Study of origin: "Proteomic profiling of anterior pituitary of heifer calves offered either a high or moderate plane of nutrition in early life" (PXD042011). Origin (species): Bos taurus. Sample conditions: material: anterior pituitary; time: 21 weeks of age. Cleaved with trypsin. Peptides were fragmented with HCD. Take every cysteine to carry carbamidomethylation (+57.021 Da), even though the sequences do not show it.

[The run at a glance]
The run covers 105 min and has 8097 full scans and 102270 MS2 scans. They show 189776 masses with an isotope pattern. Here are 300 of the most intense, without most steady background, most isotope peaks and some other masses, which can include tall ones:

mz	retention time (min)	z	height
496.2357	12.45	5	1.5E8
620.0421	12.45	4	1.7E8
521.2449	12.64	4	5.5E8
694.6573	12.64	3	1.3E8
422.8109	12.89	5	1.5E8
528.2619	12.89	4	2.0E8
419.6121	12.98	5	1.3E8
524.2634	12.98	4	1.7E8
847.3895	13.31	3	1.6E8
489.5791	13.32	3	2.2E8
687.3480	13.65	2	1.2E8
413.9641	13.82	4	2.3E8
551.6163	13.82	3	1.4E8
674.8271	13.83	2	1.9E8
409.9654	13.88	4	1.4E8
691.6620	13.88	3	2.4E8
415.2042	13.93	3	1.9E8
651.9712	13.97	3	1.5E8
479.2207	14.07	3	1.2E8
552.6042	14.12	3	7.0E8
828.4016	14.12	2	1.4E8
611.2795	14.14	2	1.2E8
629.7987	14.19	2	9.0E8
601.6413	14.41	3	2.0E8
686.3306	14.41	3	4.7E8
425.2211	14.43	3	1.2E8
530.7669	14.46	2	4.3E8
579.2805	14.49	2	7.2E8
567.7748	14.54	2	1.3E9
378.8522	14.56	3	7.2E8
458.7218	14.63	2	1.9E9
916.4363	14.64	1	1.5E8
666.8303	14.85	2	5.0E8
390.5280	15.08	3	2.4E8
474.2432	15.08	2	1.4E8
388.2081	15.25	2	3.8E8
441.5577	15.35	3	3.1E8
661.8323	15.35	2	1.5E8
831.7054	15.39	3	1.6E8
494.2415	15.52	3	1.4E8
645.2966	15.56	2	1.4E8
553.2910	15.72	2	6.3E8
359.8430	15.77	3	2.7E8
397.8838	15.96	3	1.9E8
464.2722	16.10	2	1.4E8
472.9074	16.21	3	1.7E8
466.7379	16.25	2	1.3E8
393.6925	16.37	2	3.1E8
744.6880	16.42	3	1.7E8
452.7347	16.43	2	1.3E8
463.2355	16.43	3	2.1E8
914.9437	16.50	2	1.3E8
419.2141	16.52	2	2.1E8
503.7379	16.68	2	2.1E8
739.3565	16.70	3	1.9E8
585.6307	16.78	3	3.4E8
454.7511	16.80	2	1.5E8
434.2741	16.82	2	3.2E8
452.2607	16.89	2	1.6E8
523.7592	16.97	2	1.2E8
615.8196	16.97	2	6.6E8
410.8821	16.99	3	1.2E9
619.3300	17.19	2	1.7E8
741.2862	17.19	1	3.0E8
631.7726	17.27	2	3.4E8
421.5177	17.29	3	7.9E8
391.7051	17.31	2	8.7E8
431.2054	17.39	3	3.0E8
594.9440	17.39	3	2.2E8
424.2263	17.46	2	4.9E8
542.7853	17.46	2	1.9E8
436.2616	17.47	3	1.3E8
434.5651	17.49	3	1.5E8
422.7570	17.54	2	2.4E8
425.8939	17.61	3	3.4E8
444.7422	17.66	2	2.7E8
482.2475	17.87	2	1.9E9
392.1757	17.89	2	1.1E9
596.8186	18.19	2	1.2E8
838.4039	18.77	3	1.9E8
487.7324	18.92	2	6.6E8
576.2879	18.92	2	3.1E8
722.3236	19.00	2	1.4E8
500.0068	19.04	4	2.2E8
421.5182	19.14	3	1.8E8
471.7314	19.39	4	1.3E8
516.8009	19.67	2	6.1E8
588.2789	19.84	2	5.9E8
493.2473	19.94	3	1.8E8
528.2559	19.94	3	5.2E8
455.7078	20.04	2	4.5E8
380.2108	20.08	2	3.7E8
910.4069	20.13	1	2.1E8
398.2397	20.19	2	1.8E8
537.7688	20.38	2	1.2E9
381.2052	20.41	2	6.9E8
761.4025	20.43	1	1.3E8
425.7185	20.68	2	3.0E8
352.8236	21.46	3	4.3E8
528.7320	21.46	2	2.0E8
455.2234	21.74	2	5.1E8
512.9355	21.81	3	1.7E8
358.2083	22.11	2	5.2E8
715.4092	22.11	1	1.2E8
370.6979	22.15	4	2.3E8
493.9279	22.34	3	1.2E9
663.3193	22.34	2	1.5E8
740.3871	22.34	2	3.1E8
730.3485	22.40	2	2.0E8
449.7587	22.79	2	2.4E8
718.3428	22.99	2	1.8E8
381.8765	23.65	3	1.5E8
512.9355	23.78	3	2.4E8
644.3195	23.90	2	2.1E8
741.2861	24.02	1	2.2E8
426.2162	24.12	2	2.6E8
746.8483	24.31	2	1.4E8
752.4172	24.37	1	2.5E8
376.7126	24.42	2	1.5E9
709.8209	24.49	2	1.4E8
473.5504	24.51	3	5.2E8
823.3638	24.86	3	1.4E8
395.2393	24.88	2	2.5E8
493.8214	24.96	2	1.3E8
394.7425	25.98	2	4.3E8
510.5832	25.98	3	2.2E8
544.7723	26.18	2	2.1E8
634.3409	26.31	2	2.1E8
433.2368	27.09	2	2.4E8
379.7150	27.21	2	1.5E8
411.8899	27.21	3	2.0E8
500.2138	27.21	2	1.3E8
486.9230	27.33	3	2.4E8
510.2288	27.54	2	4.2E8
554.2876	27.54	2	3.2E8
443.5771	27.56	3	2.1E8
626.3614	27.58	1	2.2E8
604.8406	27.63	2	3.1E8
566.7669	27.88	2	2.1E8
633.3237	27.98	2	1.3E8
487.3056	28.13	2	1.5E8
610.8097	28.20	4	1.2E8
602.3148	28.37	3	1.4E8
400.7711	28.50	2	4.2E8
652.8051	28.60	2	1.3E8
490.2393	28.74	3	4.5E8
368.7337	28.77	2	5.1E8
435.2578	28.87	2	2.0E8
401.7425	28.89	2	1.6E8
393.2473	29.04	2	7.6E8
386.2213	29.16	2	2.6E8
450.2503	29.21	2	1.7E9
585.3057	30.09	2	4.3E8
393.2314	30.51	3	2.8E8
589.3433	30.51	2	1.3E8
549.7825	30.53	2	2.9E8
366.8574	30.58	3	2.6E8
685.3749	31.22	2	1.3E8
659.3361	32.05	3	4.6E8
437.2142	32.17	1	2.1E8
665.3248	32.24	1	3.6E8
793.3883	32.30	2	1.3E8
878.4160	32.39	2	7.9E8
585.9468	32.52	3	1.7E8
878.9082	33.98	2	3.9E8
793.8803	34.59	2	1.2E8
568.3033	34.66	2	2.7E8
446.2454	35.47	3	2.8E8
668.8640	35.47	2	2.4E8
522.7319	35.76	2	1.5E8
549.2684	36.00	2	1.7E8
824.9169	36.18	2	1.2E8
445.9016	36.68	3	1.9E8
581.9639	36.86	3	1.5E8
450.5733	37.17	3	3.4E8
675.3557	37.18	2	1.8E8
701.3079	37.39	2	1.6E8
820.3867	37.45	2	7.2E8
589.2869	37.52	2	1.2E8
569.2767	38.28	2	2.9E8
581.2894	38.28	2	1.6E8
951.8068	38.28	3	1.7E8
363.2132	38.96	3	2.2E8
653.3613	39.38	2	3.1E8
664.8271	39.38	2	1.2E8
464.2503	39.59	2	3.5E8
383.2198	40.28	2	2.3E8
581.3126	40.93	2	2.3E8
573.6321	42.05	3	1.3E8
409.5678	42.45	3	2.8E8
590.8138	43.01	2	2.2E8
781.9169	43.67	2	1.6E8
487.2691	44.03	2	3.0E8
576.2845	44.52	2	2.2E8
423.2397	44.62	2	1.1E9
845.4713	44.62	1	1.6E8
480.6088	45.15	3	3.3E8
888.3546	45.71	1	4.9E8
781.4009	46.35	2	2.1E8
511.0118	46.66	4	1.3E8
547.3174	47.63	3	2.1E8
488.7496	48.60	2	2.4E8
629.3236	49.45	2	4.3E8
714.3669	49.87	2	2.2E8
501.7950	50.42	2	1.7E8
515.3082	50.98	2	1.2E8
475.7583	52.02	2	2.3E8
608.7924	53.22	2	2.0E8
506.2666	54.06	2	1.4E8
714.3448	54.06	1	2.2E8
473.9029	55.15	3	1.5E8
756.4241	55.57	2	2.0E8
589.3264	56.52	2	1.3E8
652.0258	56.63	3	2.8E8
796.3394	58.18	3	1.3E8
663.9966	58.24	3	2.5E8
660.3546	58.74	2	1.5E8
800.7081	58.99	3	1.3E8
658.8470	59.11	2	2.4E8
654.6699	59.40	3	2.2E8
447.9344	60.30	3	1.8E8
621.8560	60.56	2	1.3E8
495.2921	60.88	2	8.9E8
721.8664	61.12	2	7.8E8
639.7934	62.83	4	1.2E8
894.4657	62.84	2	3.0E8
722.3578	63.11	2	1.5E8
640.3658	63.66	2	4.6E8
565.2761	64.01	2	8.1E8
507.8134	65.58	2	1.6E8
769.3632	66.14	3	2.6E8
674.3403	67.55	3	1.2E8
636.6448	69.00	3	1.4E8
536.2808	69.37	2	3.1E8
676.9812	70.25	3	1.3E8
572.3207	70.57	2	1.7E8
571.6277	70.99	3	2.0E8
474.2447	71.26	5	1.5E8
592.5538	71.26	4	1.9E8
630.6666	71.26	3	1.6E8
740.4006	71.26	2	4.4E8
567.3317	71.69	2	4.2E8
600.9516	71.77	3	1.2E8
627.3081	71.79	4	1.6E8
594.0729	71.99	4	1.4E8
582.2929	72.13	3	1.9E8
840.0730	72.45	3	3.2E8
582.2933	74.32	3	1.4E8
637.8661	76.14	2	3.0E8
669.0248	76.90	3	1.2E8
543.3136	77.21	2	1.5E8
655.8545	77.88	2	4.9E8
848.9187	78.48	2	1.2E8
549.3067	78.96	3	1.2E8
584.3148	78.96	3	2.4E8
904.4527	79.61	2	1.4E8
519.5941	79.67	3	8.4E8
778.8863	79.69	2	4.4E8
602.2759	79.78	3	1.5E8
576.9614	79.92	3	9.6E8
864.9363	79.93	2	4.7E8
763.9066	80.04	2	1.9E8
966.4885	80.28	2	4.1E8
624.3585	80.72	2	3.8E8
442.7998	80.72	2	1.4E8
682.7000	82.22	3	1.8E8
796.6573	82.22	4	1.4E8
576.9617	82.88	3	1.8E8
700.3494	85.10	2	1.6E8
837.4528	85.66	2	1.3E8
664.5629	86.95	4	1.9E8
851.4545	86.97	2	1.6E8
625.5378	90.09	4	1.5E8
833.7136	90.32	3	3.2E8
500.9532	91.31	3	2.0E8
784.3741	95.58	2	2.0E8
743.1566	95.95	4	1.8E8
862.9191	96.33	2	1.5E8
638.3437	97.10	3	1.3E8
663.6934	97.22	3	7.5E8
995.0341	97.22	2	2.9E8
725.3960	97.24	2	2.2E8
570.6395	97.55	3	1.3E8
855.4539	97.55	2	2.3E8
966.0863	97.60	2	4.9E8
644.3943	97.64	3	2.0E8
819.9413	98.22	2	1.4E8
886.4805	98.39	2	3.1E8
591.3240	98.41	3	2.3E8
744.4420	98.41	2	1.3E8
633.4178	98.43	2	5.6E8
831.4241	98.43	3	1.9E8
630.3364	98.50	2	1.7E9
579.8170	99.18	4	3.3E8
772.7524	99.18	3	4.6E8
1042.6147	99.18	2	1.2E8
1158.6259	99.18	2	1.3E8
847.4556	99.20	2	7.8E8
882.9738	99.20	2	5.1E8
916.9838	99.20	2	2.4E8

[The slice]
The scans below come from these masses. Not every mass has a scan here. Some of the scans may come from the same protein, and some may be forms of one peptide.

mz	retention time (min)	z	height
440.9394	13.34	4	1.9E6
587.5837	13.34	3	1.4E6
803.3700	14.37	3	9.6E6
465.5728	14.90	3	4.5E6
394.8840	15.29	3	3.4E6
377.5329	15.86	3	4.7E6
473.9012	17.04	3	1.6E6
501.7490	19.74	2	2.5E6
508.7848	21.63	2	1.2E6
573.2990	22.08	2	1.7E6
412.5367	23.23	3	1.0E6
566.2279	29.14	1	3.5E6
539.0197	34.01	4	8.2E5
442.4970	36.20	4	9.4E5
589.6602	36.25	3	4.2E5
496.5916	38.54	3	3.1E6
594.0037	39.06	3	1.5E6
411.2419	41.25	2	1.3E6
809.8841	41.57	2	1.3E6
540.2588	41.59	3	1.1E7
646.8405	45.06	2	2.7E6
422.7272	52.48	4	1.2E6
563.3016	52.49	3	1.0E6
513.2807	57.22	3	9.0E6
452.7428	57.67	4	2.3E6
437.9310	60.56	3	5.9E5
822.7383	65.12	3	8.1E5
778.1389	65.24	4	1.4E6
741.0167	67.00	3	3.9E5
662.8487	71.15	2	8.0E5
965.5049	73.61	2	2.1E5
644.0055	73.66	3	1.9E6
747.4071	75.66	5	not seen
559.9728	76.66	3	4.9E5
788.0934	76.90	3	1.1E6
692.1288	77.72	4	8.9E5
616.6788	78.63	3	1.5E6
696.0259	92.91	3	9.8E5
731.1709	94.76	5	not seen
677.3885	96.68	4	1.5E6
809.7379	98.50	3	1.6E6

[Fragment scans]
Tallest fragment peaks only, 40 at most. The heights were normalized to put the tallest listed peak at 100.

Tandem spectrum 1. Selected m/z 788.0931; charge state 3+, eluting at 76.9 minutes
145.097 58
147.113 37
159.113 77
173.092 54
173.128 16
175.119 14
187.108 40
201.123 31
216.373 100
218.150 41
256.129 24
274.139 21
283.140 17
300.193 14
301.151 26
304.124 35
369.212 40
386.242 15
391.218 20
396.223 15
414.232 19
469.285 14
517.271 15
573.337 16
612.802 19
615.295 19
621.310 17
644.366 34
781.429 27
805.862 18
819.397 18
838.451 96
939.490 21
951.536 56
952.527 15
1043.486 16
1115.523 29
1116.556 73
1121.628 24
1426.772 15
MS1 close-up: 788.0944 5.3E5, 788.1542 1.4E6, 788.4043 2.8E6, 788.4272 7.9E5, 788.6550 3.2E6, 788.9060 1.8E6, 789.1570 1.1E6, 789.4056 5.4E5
Putative peptide: SVSLVVFLTDGKPTVGETHTFK, probability 0.60
Fragment assignments: 147.113: y(1); 159.113: a(2); 187.108: b(2); 256.129: b(3)-H2O; 274.139: b(3); 300.193: VSL internal; 301.151: DGK internal; 369.212: b(4)-H2O; 819.397: y(7); 1116.556: y(10)

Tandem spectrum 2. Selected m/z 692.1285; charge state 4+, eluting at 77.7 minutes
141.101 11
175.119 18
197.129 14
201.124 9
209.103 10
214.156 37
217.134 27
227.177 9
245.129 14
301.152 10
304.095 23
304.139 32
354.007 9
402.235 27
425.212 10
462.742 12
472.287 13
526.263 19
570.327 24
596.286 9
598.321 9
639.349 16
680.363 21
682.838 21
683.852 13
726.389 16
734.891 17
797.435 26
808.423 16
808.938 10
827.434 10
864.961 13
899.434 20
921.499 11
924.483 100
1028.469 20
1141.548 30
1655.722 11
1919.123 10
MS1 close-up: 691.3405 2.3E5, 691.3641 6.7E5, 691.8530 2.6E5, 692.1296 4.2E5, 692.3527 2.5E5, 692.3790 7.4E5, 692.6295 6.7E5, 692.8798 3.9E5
Putative peptide: LRQEAQALAVNHHFLIPFTSMTLK, probability 0.90
Fragment assignments: 462.742: y(8)++; 598.321: b(5); 680.363: y(6); 726.389: b(6); 734.891: b(13)++; 797.435: b(7); 808.423: b(14)++; 827.434: y(7); 864.961: b(15)++; 921.499: b(16)++; 924.483: y(8)

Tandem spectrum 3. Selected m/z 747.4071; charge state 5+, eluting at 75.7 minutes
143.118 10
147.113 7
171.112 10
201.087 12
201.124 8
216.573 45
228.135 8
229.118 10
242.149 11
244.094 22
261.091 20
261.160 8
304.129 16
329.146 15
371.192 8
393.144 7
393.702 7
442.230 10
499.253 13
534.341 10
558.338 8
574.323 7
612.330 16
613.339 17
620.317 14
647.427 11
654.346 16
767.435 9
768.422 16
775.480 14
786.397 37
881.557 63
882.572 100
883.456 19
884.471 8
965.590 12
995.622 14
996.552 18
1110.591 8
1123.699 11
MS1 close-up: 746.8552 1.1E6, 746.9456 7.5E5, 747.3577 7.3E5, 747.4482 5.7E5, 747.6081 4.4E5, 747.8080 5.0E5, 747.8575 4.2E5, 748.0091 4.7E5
Putative peptide: LALHVLQQQGLIPEHVESRPLYSPLQPDIEQGK, probability 0.60
Fragment assignments: 147.113: y(1); 393.702: y(7)++; 534.341: b(5); 574.323: y(5); 647.427: b(6); 775.480: b(7); 786.397: y(7)
Likely co-fragmented peptide: AVAEQIPLLVQGVR, 2+, precursor 746.95. Ions: 171.112: b(2); 242.149: b(3); 371.192: b(4); 499.253: b(5); 558.338: y(5); 881.557: y(8)

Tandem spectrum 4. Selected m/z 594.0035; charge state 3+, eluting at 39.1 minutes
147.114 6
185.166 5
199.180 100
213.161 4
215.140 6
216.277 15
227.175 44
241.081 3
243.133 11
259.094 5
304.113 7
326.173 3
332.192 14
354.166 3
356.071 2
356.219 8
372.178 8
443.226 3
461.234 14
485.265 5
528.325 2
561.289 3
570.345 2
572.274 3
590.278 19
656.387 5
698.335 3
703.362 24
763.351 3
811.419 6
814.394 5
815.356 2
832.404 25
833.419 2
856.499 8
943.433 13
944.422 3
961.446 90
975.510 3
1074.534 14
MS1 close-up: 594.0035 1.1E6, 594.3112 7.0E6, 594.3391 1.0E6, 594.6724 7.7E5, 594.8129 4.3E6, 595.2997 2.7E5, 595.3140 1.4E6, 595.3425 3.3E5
Putative peptide: KPEDEVLISIQQRPK, probability 0.90
Fragment assignments: 147.114: y(1); 528.325: y(4); 656.387: y(5); 698.335: b(6); 811.419: b(7); 856.499: y(7)

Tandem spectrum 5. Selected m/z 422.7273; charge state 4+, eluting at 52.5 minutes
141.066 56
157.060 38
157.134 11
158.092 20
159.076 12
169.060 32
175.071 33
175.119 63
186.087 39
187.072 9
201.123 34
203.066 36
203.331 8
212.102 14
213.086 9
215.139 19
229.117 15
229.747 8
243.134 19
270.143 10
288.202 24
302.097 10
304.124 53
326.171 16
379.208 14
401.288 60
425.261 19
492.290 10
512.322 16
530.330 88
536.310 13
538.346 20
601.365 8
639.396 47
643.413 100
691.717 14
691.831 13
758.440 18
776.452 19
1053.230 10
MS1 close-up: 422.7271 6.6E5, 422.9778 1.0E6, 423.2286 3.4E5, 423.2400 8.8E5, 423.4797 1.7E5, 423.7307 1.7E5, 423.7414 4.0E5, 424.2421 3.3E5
Putative peptide: ANADDLQALHTLHLR, probability 0.99
Fragment assignments: 158.092: a(2); 169.060: b(2)-NH3; 175.119: y(1); 186.087: b(2); 288.202: y(2); 302.097: ADD internal; 425.261: y(3); 536.310: y(9)-NH3++; 538.346: y(4); 601.365: y(10)++; 639.396: y(5); 758.440: y(6)-H2O; 776.452: y(6)

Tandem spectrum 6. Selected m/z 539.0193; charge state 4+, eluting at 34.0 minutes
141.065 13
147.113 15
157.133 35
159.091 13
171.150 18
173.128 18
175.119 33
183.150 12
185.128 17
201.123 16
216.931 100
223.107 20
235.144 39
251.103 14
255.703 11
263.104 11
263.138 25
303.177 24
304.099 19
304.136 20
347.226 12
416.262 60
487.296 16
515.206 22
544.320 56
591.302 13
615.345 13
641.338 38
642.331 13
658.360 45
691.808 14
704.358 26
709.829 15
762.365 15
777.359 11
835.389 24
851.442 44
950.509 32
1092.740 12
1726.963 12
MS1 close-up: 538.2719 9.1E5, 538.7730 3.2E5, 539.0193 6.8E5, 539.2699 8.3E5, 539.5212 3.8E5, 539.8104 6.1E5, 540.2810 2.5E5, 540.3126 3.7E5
Putative peptide: VYIHHMSPSGGTDINGALQR, probability 0.90
Fragment assignments: 175.119: y(1); 235.144: a(2); 263.138: b(2); 303.177: y(2); 416.262: y(3); 487.296: y(4); 515.206: PSGGTD internal; 544.320: y(5); 641.338: y(6)-NH3; 658.360: y(6); 691.808: b(13)++

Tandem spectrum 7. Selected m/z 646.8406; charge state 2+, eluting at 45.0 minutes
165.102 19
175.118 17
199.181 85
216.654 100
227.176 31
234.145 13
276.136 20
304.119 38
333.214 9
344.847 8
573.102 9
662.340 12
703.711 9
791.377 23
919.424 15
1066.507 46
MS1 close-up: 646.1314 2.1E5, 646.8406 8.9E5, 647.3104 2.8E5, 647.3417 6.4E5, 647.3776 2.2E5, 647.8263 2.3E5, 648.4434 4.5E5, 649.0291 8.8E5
Putative peptide: LIFQEEEAVSK, probability 0.99
Fragment assignments: 199.181: a(2); 227.176: b(2); 234.145: y(2); 276.136: FQ internal; 333.214: y(3); 662.340: y(6); 791.377: y(7); 1066.507: y(9)

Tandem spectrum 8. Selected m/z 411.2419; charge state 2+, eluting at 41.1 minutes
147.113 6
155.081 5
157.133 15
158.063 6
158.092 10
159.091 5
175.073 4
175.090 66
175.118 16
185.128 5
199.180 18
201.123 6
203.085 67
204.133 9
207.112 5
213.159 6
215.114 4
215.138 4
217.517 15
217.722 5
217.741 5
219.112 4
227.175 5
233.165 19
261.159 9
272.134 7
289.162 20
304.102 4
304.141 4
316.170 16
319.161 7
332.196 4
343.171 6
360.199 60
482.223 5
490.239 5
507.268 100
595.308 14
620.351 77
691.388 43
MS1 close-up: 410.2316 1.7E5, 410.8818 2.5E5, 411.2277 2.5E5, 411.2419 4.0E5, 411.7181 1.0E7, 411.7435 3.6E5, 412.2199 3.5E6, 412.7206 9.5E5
Putative peptide: LLLYDGK, probability 0.90
Fragment assignments: 147.113: y(1); 199.180: a(2); 204.133: y(2); 227.175: b(2); 319.161: y(3); 482.223: y(4); 595.308: y(5)
Likely co-fragmented peptide: MALFAGGR, 2+, precursor 411.72. Ions: 175.118: y(1); 203.085: b(2); 289.162: y(3); 316.170: b(3); 360.199: y(4); 507.268: y(5); 620.351: y(6); 691.388: y(7)

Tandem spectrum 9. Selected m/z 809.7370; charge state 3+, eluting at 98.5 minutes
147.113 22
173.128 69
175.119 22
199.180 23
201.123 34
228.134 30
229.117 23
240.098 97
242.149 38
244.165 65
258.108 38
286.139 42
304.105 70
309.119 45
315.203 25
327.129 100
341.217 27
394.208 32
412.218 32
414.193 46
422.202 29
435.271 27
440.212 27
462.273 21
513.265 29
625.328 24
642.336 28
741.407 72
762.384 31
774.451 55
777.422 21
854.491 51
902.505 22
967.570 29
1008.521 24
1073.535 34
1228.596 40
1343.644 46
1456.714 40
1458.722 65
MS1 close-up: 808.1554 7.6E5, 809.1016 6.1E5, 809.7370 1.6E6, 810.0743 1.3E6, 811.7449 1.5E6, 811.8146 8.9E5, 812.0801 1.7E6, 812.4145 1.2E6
Putative peptide: EQSIGDIQVLDGYFVHYFAPK at M+1, probability 0.95; else EQSIGDIQ[+0.9840]VLDGYFVHYFAPK, probability 0.05
Fragment assignments, assuming the first: 147.113: y(1); 240.098: b(2)-H2O; 244.165: y(2); 258.108: b(2); 286.139: IGD internal; 315.203: y(3); 327.129: b(3)-H2O; 341.217: IQV internal; 440.212: b(4)-H2O; 462.273: y(4); 625.328: y(5); 762.384: y(6); 1008.521: y(8); 1228.596: y(10); 1343.644: y(11); 1456.714: y(12)

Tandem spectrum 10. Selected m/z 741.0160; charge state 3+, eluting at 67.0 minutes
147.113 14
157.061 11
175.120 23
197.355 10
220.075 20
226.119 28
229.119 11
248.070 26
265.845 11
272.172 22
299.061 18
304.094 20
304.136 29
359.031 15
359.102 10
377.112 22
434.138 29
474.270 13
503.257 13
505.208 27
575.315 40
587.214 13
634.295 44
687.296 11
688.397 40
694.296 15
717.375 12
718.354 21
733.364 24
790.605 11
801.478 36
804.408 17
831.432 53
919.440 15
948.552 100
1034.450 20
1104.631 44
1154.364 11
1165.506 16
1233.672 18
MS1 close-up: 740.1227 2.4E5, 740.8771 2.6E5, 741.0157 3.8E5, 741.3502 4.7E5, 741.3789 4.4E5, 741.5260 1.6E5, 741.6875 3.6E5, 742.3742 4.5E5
Putative peptide: VFRAEDLPQMDDAVMDNVR, probability 0.99
Fragment assignments: 175.120: y(1); 503.257: y(4); 587.214: PQMDD internal; 634.295: y(5); 687.296: y(12)-NH3++; 718.354: b(6); 733.364: y(6); 804.408: y(7); 831.432: b(7); 919.440: y(8); 1034.450: y(9); 1165.506: y(10)

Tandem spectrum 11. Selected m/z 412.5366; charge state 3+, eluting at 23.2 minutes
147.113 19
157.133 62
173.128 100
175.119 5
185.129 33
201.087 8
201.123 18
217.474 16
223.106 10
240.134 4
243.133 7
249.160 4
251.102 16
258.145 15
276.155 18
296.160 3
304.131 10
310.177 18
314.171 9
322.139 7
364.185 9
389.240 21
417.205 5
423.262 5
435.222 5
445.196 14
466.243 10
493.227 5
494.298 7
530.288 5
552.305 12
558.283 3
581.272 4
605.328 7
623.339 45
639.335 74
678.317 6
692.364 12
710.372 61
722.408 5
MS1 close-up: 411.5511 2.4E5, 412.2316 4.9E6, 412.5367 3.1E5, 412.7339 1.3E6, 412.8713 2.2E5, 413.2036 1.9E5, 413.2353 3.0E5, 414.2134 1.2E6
Putative peptide: RCQLPDGSFR, probability 0.90
Fragment assignments: 175.119: y(1); 223.106: b(3)++; 417.205: a(3); 445.196: b(3); 466.243: y(4); 530.288: a(4); 558.283: b(4); 581.272: y(5); 678.317: y(6)

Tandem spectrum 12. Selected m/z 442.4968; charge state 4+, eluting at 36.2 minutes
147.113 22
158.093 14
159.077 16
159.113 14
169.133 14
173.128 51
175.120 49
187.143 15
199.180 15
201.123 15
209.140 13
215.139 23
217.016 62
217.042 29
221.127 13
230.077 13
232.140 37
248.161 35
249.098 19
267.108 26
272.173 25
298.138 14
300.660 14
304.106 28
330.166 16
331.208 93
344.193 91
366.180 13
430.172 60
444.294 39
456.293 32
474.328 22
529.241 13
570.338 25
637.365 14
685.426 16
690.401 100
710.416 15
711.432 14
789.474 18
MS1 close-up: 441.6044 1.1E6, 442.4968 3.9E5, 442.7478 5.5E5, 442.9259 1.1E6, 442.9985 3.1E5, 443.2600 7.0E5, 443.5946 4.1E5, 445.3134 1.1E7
Putative peptide: YEHVVSVRPQQLVGR, probability 0.99
Fragment assignments: 158.093: y(1)-NH3; 175.120: y(1); 232.140: y(2); 331.208: y(3); 366.180: EHV internal; 430.172: b(3); 444.294: y(4); 529.241: b(4); 570.338: y(10)++

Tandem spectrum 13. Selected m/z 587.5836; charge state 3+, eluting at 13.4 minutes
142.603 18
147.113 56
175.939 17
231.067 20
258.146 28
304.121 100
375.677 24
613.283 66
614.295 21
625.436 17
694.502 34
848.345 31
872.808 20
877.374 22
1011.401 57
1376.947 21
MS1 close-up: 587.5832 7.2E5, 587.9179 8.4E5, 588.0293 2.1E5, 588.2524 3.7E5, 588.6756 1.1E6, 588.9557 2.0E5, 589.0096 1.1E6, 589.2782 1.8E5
Putative peptide: DSGRSEESYHYSSEK, probability 0.90
Fragment assignments: 147.113: y(1); 258.146: y(2)-H2O; 375.677: y(6)++; 613.283: y(5); 848.345: b(8); 1011.401: b(9)

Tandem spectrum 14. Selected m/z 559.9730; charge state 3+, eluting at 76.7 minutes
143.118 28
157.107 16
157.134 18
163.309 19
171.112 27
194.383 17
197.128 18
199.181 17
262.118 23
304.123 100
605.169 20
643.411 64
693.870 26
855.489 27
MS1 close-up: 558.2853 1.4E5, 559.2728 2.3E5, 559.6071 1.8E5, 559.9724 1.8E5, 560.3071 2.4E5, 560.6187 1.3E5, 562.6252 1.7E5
Putative peptide: VAIMFNFPDPATVKK, probability 0.60
Fragment assignments: 143.118: a(2); 171.112: b(2); 643.411: y(6); 855.489: y(8)

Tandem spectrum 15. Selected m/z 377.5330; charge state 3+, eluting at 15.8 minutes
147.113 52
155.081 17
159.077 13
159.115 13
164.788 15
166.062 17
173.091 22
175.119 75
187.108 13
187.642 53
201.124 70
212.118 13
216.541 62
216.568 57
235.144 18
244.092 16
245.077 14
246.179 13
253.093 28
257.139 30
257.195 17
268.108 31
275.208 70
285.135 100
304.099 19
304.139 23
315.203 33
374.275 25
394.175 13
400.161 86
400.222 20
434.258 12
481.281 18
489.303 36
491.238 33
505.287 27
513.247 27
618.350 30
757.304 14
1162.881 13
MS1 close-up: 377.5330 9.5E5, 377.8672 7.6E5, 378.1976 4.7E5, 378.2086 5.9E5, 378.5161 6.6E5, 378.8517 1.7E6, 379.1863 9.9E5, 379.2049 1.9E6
Putative peptide: FHDIEDVKK, probability 0.99
Fragment assignments: 147.113: y(1); 187.642: y(3)++; 245.077: ED internal; 253.093: HD internal; 257.139: a(2); 257.195: y(2)-H2O; 275.208: y(2); 285.135: b(2); 374.275: y(3); 400.161: b(3); 489.303: y(4); 513.247: b(4); 618.350: y(5)

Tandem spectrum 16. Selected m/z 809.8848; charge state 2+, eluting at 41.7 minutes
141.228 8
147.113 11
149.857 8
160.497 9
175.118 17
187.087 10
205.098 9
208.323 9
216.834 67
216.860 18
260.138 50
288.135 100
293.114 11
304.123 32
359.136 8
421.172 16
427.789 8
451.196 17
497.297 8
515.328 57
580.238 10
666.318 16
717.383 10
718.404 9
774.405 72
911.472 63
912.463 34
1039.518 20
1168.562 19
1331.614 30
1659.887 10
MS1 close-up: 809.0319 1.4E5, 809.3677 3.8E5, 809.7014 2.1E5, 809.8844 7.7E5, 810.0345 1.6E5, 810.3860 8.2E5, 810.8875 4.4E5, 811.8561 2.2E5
Putative peptide: TWYEQHGSDLNLR, probability 0.99
Fragment assignments: 175.118: y(1); 260.138: a(2); 288.135: b(2); 293.114: YE internal; 421.172: YEQ internal; 451.196: b(3); 515.328: y(4); 580.238: b(4); 666.318: y(11)++; 717.383: y(6); 774.405: y(7); 911.472: y(8); 1039.518: y(9); 1168.562: y(10); 1331.614: y(11)

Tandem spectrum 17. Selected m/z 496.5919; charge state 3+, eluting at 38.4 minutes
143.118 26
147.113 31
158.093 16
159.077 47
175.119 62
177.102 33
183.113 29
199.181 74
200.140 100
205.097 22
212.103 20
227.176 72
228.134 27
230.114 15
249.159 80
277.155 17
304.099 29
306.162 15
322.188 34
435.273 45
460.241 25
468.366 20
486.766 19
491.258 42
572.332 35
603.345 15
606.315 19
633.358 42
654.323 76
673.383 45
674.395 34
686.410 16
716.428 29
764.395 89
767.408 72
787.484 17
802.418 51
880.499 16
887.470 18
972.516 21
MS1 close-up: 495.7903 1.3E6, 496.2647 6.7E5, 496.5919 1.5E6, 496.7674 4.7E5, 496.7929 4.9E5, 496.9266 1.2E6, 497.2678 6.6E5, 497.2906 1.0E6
Putative peptide: TGTQQGIETHLFR, probability 0.99
Fragment assignments: 158.093: y(1)-NH3; 159.077: b(2); 175.119: y(1); 322.188: y(2); 435.273: y(3); 486.766: y(8)++; 572.332: y(4); 606.315: y(10)-NH3++; 673.383: y(5); 802.418: y(6); 972.516: y(8)

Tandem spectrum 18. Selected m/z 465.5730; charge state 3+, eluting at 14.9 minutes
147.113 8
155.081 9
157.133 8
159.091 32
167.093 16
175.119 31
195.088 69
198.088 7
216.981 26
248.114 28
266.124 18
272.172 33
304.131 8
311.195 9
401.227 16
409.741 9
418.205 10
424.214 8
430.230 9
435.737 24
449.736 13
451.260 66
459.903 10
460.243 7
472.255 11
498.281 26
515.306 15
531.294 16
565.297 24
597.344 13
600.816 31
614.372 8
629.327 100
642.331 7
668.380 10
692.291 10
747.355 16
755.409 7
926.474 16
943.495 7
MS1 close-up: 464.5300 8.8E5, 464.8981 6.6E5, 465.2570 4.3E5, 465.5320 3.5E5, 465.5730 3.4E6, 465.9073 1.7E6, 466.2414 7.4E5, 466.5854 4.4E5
Putative peptide: HGAWGNSAVSRPR, probability 0.99
Fragment assignments: 159.091: immonium W; 167.093: a(2); 175.119: y(1); 195.088: b(2); 248.114: b(3)-H2O; 266.124: b(3); 272.172: y(2); 459.903: prec-NH3+++; 472.255: y(9)++; 498.281: y(4)-NH3; 515.306: y(4); 565.297: y(10)++; 597.344: y(5)-NH3; 600.816: y(11)++; 614.372: y(5); 629.327: y(12)++; 668.380: y(6)-NH3; 692.291: b(7)-H2O; 755.409: y(7)-NH3; 926.474: y(9)-NH3; 943.495: y(9)

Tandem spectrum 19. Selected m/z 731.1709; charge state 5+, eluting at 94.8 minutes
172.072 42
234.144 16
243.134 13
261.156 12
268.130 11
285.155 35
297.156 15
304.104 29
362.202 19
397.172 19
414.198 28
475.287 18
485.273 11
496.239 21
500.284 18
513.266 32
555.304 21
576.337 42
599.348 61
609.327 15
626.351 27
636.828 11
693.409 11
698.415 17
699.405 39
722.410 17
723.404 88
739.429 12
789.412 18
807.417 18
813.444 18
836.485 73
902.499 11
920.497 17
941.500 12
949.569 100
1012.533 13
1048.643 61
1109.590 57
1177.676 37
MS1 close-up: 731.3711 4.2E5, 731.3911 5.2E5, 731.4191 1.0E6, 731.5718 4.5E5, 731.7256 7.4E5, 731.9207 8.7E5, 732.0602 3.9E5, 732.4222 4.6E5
Putative peptide: NVAGHYISPFHDIPLKVDSEENVFNMVVEVPR, probability 0.60
Fragment assignments: 268.130: b(3)-NH3; 285.155: b(3); 500.284: y(4); 599.348: y(5); 698.415: y(6)
Likely co-fragmented peptide: GNLEVLLFTIQSK, 2+, precursor 731.42. Ions: 172.072: b(2); 234.144: y(2); 362.202: y(3); 414.198: b(4); 475.287: y(4); 513.266: b(5); 576.337: y(5); 626.351: b(6); 723.404: y(6); 836.485: y(7); 949.569: y(8); 1048.643: y(9); 1177.676: y(10)

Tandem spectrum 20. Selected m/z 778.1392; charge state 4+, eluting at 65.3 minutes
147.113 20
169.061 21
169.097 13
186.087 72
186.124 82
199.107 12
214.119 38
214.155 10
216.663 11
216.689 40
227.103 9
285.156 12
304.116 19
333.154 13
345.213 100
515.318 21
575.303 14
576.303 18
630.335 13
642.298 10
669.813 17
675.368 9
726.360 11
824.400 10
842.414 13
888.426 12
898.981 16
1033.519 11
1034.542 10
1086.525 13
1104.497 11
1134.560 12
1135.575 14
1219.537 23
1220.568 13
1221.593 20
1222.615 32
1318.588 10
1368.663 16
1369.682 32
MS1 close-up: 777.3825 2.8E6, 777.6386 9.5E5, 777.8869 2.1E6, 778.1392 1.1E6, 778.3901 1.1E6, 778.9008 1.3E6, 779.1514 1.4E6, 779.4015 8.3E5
Putative peptide: NVAGHYISPFHDIPLKVDSEEEN[+0.9840]GIPTK at M+2, probability 0.90
Fragment assignments: 147.113: y(1); 186.124: a(2); 199.107: PT internal; 214.119: b(2); 285.156: b(3); 345.213: y(3); 515.318: y(5); 630.335: y(6); 642.298: b(6); 669.813: b(12)++; 726.360: b(13)++; 824.400: b(8)-H2O; 842.414: b(8); 888.426: y(8); 1086.525: b(10); 1104.497: y(10); 1219.537: y(11); 1318.588: y(12)

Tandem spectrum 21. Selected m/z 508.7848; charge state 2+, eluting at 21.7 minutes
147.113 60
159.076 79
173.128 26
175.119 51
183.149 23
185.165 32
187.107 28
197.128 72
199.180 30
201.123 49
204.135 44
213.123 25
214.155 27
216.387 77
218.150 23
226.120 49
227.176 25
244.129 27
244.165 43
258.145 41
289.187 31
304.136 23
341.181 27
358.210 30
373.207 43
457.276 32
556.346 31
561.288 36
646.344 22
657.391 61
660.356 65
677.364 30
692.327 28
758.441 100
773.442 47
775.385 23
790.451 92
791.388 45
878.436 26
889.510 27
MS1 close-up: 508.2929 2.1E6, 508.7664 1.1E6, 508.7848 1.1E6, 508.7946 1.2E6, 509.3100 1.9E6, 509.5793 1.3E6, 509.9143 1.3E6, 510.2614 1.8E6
Putative peptide: GSVIVSTPEK, probability 0.99
Fragment assignments: 147.113: y(1); 226.120: b(3)-H2O; 244.129: b(3); 258.145: y(2)-H2O; 373.207: y(3); 561.288: y(5); 660.356: y(6); 773.442: y(7)
Likely co-fragmented peptide: SAVTTVVNPK, 2+, precursor 508.29. Ions: 159.076: b(2); 244.165: y(2); 358.210: y(3); 457.276: y(4); 556.346: y(5); 657.391: y(6); 758.441: y(7)

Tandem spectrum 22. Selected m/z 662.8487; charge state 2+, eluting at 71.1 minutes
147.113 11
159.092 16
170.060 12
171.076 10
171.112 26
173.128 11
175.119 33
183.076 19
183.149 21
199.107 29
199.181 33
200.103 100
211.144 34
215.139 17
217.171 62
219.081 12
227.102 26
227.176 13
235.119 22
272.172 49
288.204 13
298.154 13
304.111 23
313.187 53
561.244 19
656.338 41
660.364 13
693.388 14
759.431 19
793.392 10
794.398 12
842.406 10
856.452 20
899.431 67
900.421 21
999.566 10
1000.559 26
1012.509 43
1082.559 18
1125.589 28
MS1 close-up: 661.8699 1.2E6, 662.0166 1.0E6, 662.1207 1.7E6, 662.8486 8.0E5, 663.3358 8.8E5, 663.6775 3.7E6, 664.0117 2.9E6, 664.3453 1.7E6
Putative peptide: AQLIGFYDEIR, probability 0.99
Fragment assignments: 175.119: y(1); 183.076: b(2)-NH3; 200.103: b(2); 288.204: y(2); 313.187: b(3); 842.406: y(6); 899.431: y(7); 1012.509: y(8); 1125.589: y(9)

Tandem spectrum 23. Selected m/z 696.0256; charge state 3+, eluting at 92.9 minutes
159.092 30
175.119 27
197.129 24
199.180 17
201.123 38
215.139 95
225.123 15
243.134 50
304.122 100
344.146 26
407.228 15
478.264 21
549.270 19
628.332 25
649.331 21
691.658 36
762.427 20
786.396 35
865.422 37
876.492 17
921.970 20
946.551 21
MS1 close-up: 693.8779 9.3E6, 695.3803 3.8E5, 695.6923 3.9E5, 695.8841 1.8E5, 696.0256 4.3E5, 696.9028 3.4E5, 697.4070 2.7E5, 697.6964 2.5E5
Putative peptide: ELLSAWLQSIEEPERER at M+1, probability 0.90
Fragment assignments: 159.092: immonium W; 175.119: y(1); 201.123: LS internal; 215.139: a(2); 225.123: b(2)-H2O; 243.134: b(2); 786.396: y(12)++; 865.422: y(14)++; 921.970: y(15)++

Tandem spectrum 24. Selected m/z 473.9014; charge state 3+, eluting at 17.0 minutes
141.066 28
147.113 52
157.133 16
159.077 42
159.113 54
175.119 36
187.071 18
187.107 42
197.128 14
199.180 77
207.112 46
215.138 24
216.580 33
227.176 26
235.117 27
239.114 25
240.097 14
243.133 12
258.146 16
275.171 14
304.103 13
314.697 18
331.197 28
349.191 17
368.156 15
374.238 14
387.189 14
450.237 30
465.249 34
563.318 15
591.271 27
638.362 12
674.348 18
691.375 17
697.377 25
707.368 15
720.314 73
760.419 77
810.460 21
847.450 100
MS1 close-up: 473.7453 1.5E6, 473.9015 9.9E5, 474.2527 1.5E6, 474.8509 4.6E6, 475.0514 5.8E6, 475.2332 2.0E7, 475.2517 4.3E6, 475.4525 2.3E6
Putative peptide: SAGCPHLSGAHLGR, probability 0.90
Fragment assignments: 141.066: b(2)-H2O; 159.077: b(2); 175.119: y(1); 349.191: y(7)++; 697.377: y(7); 810.460: y(8)

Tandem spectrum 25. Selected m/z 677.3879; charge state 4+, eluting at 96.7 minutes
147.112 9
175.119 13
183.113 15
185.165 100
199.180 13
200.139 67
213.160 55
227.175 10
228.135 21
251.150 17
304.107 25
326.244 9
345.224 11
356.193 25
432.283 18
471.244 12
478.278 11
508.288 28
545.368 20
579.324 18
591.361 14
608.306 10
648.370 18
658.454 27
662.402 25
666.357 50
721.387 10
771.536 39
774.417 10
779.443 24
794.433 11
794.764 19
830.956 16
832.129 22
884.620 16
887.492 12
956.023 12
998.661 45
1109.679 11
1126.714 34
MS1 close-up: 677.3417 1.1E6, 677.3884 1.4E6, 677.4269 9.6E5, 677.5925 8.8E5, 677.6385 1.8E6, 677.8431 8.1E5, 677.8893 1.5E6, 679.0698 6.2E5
Putative peptide: LVILDEIHLLHDDRGPVLEALVAR, probability 0.90
Fragment assignments: 175.119: y(1); 185.165: a(2); 213.160: b(2); 326.244: b(3); 345.224: y(3); 471.244: ILDE internal; 648.370: y(12)++; 774.417: y(14)++; 794.433: y(21)+++; 794.764: y(21)+++ iso1; 830.956: y(15)++; 832.129: y(22)+++; 887.492: y(16)++; 956.023: y(17)++
Likely co-fragmented peptide: NLQNLLILTAIK, 2+, precursor 677.43. Ions: 147.112: y(1); 228.135: b(2); 356.193: b(3); 432.283: y(4); 545.368: y(5); 771.536: y(7); 884.620: y(8); 998.661: y(9); 1126.714: y(10)

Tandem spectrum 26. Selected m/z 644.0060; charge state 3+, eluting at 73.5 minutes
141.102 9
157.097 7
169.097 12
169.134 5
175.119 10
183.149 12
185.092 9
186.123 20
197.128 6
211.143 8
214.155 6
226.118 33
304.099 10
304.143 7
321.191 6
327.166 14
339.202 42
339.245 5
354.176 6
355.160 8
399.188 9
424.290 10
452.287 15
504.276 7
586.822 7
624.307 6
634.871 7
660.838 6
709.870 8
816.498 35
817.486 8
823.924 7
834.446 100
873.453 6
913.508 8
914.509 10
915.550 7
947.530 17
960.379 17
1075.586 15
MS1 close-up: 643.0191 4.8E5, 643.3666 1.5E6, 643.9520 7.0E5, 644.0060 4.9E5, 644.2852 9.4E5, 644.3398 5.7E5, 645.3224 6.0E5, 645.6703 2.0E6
Putative peptide: SPVDLVTGGISPVRDFDR, probability 0.90
Fragment assignments: 157.097: a(2); 175.119: y(1); 185.092: b(2); 399.188: b(4); 709.870: y(13)++; 823.924: y(15)++; 873.453: y(16)++

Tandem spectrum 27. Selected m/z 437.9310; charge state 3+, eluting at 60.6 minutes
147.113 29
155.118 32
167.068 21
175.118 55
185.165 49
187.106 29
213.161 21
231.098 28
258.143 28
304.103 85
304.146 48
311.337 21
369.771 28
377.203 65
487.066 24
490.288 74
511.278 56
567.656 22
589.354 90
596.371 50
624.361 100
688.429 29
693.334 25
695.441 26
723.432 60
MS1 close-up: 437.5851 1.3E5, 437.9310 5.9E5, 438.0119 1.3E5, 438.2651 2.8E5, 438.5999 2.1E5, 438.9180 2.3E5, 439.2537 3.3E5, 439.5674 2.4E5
Putative peptide: WRPALVVLTEK, probability 0.99
Fragment assignments: 147.113: y(1); 185.165: LV-CO internal; 213.161: LV internal; 231.098: TE internal; 258.143: y(2)-H2O; 377.203: y(3); 490.288: y(4); 511.278: b(4); 589.354: y(5); 596.371: a(5); 624.361: b(5); 688.429: y(6); 695.441: a(6); 723.432: b(6)

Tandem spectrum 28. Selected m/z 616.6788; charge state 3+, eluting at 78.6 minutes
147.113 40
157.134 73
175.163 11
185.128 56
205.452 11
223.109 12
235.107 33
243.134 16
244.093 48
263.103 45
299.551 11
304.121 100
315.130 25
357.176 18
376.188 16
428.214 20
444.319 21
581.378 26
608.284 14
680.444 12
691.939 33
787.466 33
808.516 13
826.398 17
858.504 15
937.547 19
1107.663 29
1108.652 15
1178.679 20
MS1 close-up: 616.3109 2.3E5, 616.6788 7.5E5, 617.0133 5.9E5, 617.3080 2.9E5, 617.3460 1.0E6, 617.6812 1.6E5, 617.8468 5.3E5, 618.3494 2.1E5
Putative peptide: IADQLEAGLEQVHLALK, probability 0.99
Fragment assignments: 147.113: y(1); 157.134: a(2); 185.128: b(2); 243.134: LE internal; 244.093: DQ internal; 315.130: ADQ internal; 357.176: DQL internal; 428.214: b(4); 444.319: y(4); 581.378: y(5); 680.444: y(6); 937.547: y(8); 1107.663: y(10); 1178.679: y(11)

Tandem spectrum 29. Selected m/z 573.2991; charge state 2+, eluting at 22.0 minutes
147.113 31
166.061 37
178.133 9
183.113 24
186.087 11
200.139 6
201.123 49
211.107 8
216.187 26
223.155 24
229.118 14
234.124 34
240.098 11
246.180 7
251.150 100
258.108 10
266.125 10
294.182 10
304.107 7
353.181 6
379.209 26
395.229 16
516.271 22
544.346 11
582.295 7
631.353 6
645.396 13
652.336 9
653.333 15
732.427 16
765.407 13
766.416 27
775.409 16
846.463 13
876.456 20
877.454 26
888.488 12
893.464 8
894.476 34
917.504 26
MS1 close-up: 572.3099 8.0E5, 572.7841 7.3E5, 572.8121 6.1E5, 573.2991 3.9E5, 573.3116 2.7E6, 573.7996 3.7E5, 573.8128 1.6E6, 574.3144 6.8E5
Putative peptide: EQLGSTGLAGGR, probability 0.90
Fragment assignments: 240.098: b(2)-H2O; 258.108: b(2); 353.181: b(3)-H2O; 631.353: y(7); 775.409: y(9); 888.488: y(10)
Likely co-fragmented peptide: EVANSTANLVK, 2+, precursor 573.31. Ions: 147.113: y(1); 229.118: b(2); 246.180: y(2); 544.346: y(5); 645.396: y(6); 732.427: y(7); 846.463: y(8); 917.504: y(9)

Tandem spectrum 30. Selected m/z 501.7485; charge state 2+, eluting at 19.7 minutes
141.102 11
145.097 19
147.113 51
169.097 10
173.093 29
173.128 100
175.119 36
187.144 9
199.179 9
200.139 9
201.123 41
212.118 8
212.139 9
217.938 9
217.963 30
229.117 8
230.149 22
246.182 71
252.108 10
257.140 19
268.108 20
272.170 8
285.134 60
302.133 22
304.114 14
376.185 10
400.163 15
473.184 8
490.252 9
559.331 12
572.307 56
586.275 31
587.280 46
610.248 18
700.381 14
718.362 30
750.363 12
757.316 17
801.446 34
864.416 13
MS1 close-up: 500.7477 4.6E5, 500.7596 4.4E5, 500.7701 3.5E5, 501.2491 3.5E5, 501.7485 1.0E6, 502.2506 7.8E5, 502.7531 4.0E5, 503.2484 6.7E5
Compared with scan 15, this peptide measures about 128.09 Da lighter. Recurring here: scan 15's b(2), b(3) and y(1). Shifted by that mass: scan 15's y(3) to 246.182 (y(2) here), y(5) to 490.252 (y(4) here).
Putative peptide: FHDIEDVK, probability 0.99
Fragment assignments: 147.113: y(1); 246.182: y(2); 257.140: a(2); 285.134: b(2); 400.163: b(3); 490.252: y(4); 718.362: y(6); 757.316: b(6)

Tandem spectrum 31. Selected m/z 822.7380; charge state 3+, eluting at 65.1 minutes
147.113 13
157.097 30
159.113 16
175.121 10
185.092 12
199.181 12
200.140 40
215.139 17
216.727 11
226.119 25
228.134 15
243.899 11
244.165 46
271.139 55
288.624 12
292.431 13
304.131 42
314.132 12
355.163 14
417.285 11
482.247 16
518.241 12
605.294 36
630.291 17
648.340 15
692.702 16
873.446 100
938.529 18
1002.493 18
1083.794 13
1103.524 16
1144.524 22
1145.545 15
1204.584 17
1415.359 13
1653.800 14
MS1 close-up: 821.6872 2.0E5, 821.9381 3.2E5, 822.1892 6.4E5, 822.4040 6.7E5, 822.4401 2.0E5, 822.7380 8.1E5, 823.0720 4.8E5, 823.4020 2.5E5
Putative peptide: LTIHYENGFSVTTEPQEGAFPK at M+1, probability 0.90
Fragment assignments: 147.113: y(1); 215.139: b(2); 244.165: y(2); 355.163: EPQ internal; 630.291: PQEGAF internal; 648.340: y(6); 873.446: y(8); 1002.493: y(9); 1204.584: y(11)

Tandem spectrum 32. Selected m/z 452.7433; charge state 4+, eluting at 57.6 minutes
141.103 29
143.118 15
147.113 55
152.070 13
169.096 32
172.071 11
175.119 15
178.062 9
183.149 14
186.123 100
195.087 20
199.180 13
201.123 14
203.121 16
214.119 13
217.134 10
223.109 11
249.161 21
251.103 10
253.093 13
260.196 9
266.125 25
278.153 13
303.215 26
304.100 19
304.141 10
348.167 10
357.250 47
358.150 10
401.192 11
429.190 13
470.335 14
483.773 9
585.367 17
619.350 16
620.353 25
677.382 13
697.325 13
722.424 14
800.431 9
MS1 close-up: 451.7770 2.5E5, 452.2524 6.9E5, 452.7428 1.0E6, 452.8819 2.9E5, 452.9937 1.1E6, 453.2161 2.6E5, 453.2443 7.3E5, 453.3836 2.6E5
Putative peptide: NVAGHYISPFHDIPLK, probability 0.99
Fragment assignments: 147.113: y(1); 186.123: a(2); 214.119: b(2); 260.196: y(2); 266.125: AGH internal; 357.250: y(3); 358.150: GHY internal; 429.190: AGHY internal; 470.335: y(4); 483.773: y(8)++; 585.367: y(5); 722.424: y(6)

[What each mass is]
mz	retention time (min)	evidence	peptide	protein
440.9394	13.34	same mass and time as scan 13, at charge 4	DSGRSEESYHYSSEK	ADAR
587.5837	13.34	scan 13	DSGRSEESYHYSSEK	ADAR
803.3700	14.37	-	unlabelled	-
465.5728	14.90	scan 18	HGAWGNSAVSRPR	LRBA
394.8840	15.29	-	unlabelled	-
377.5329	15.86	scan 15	FHDIEDVKK	PPA2
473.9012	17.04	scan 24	SAGCPHLSGAHLGR	CBS
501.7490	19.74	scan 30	FHDIEDVK	PPA2
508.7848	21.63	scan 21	GSVIVSTPEK	SNRNP200
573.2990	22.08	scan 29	EQLGSTGLAGGR	SNTB1
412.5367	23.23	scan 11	RCQLPDGSFR	SNRNP200
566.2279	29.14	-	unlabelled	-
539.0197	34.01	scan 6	VYIHHMSPSGGTDINGALQR	ITIH5
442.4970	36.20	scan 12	YEHVVSVRPQQLVGR	ITIH5
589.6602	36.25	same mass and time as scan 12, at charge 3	YEHVVSVRPQQLVGR	ITIH5
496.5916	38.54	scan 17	TGTQQGIETHLFR	SNTB1
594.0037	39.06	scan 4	KPEDEVLISIQQRPK	CAPN5
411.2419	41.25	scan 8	LLLYDGK	LRBA
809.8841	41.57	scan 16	TWYEQHGSDLNLR	GPI
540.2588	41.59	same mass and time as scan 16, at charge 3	TWYEQHGSDLNLR	GPI
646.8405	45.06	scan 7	LIFQEEEAVSK	LRBA
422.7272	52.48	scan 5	ANADDLQALHTLHLR	CAPN5
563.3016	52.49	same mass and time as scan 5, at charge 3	ANADDLQALHTLHLR	CAPN5
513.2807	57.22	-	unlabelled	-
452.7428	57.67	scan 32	NVAGHYISPFHDIPLK	PPA2
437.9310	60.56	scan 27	WRPALVVLTEK	SNTB1
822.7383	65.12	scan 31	LTIHYENGFSVTTEPQEGAFPK at M+1	SNTB1
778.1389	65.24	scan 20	NVAGHYISPFHDIPLKVDSEEEN[+0.9840]GIPTK at M+2	PPA2
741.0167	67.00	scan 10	VFRAEDLPQMDDAVMDNVR	DYSF
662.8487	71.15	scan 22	AQLIGFYDEIR	ITIH5
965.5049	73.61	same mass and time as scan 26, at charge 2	SPVDLVTGGISPVRDFDR	LRBA
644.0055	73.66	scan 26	SPVDLVTGGISPVRDFDR	LRBA
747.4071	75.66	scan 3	LALHVLQQQGLIPEHVESRPLYSPLQPDIEQGK (uncertain)	DYSF, if the peptide is right
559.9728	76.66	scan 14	VAIMFNFPDPATVKK (uncertain)	LRBA, if the peptide is right
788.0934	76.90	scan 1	SVSLVVFLTDGKPTVGETHTFK (uncertain)	ITIH5, if the peptide is right
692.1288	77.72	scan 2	LRQEAQALAVNHHFLIPFTSMTLK	ITIH5
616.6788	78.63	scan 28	IADQLEAGLEQVHLALK	DYSF
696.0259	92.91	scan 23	ELLSAWLQSIEEPERER at M+1	ITIH5
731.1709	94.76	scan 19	NVAGHYISPFHDIPLKVDSEENVFNMVVEVPR (uncertain)	a variant or close relative of PPA2, if the peptide is right
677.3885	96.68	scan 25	LVILDEIHLLHDDRGPVLEALVAR	SNRNP200
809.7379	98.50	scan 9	EQSIGDIQVLDGYFVHYFAPK at M+1	ITIH5

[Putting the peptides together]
- Scans 2, 6, 9, 12, 22 and 23: 6 peptides of Inter-alpha-trypsin inhibitor heavy chain H5 (ITIH5, A2VE29). These scans cover residues 170-184, 267-287, 360-379, 469-479 and 584-624 of its 940 residues. Scan 1 may belong here too.
- Scans 4 and 5: 2 peptides of Calpain-5 (CAPN5, F1MQD1). These scans cover residues 396-410 and 599-613 of its 640 residues.
- Scans 7, 8, 18 and 26: 4 peptides of Lipopolysaccharide-responsive and beige-like anchor protein (LRBA, A0A3Q1MGD3). These scans cover residues 407-413, 1153-1163, 1488-1505 and 1965-1977 of its 2857 residues. Scan 14 may belong here too.
- Scans 10 and 28: 2 peptides of Dysferlin (DYSF, A6QQP7). These scans cover residues 387-405 and 683-699 of its 2107 residues. Scan 3 may belong here too.
- Scans 11, 21 and 25: 3 peptides of U5 small nuclear ribonucleoprotein 200 kDa helicase (SNRNP200, E1BH78). These scans cover residues 427-436, 611-634 and 1422-1431 of its 2136 residues.
- Scans 15, 20, 30 and 32: 4 peptides of inorganic diphosphatase (PPA2, A0A3Q1LXA8). These scans cover residues 62-89 and 225-233 of its 342 residues. Scan 19 may belong here too.
- Scans 17, 27, 29 and 31: 4 peptides of Syntrophin beta 1 (SNTB1, F1MDV3). These scans cover residues 292-303, 323-333, 384-396 and 437-458 of its 520 residues.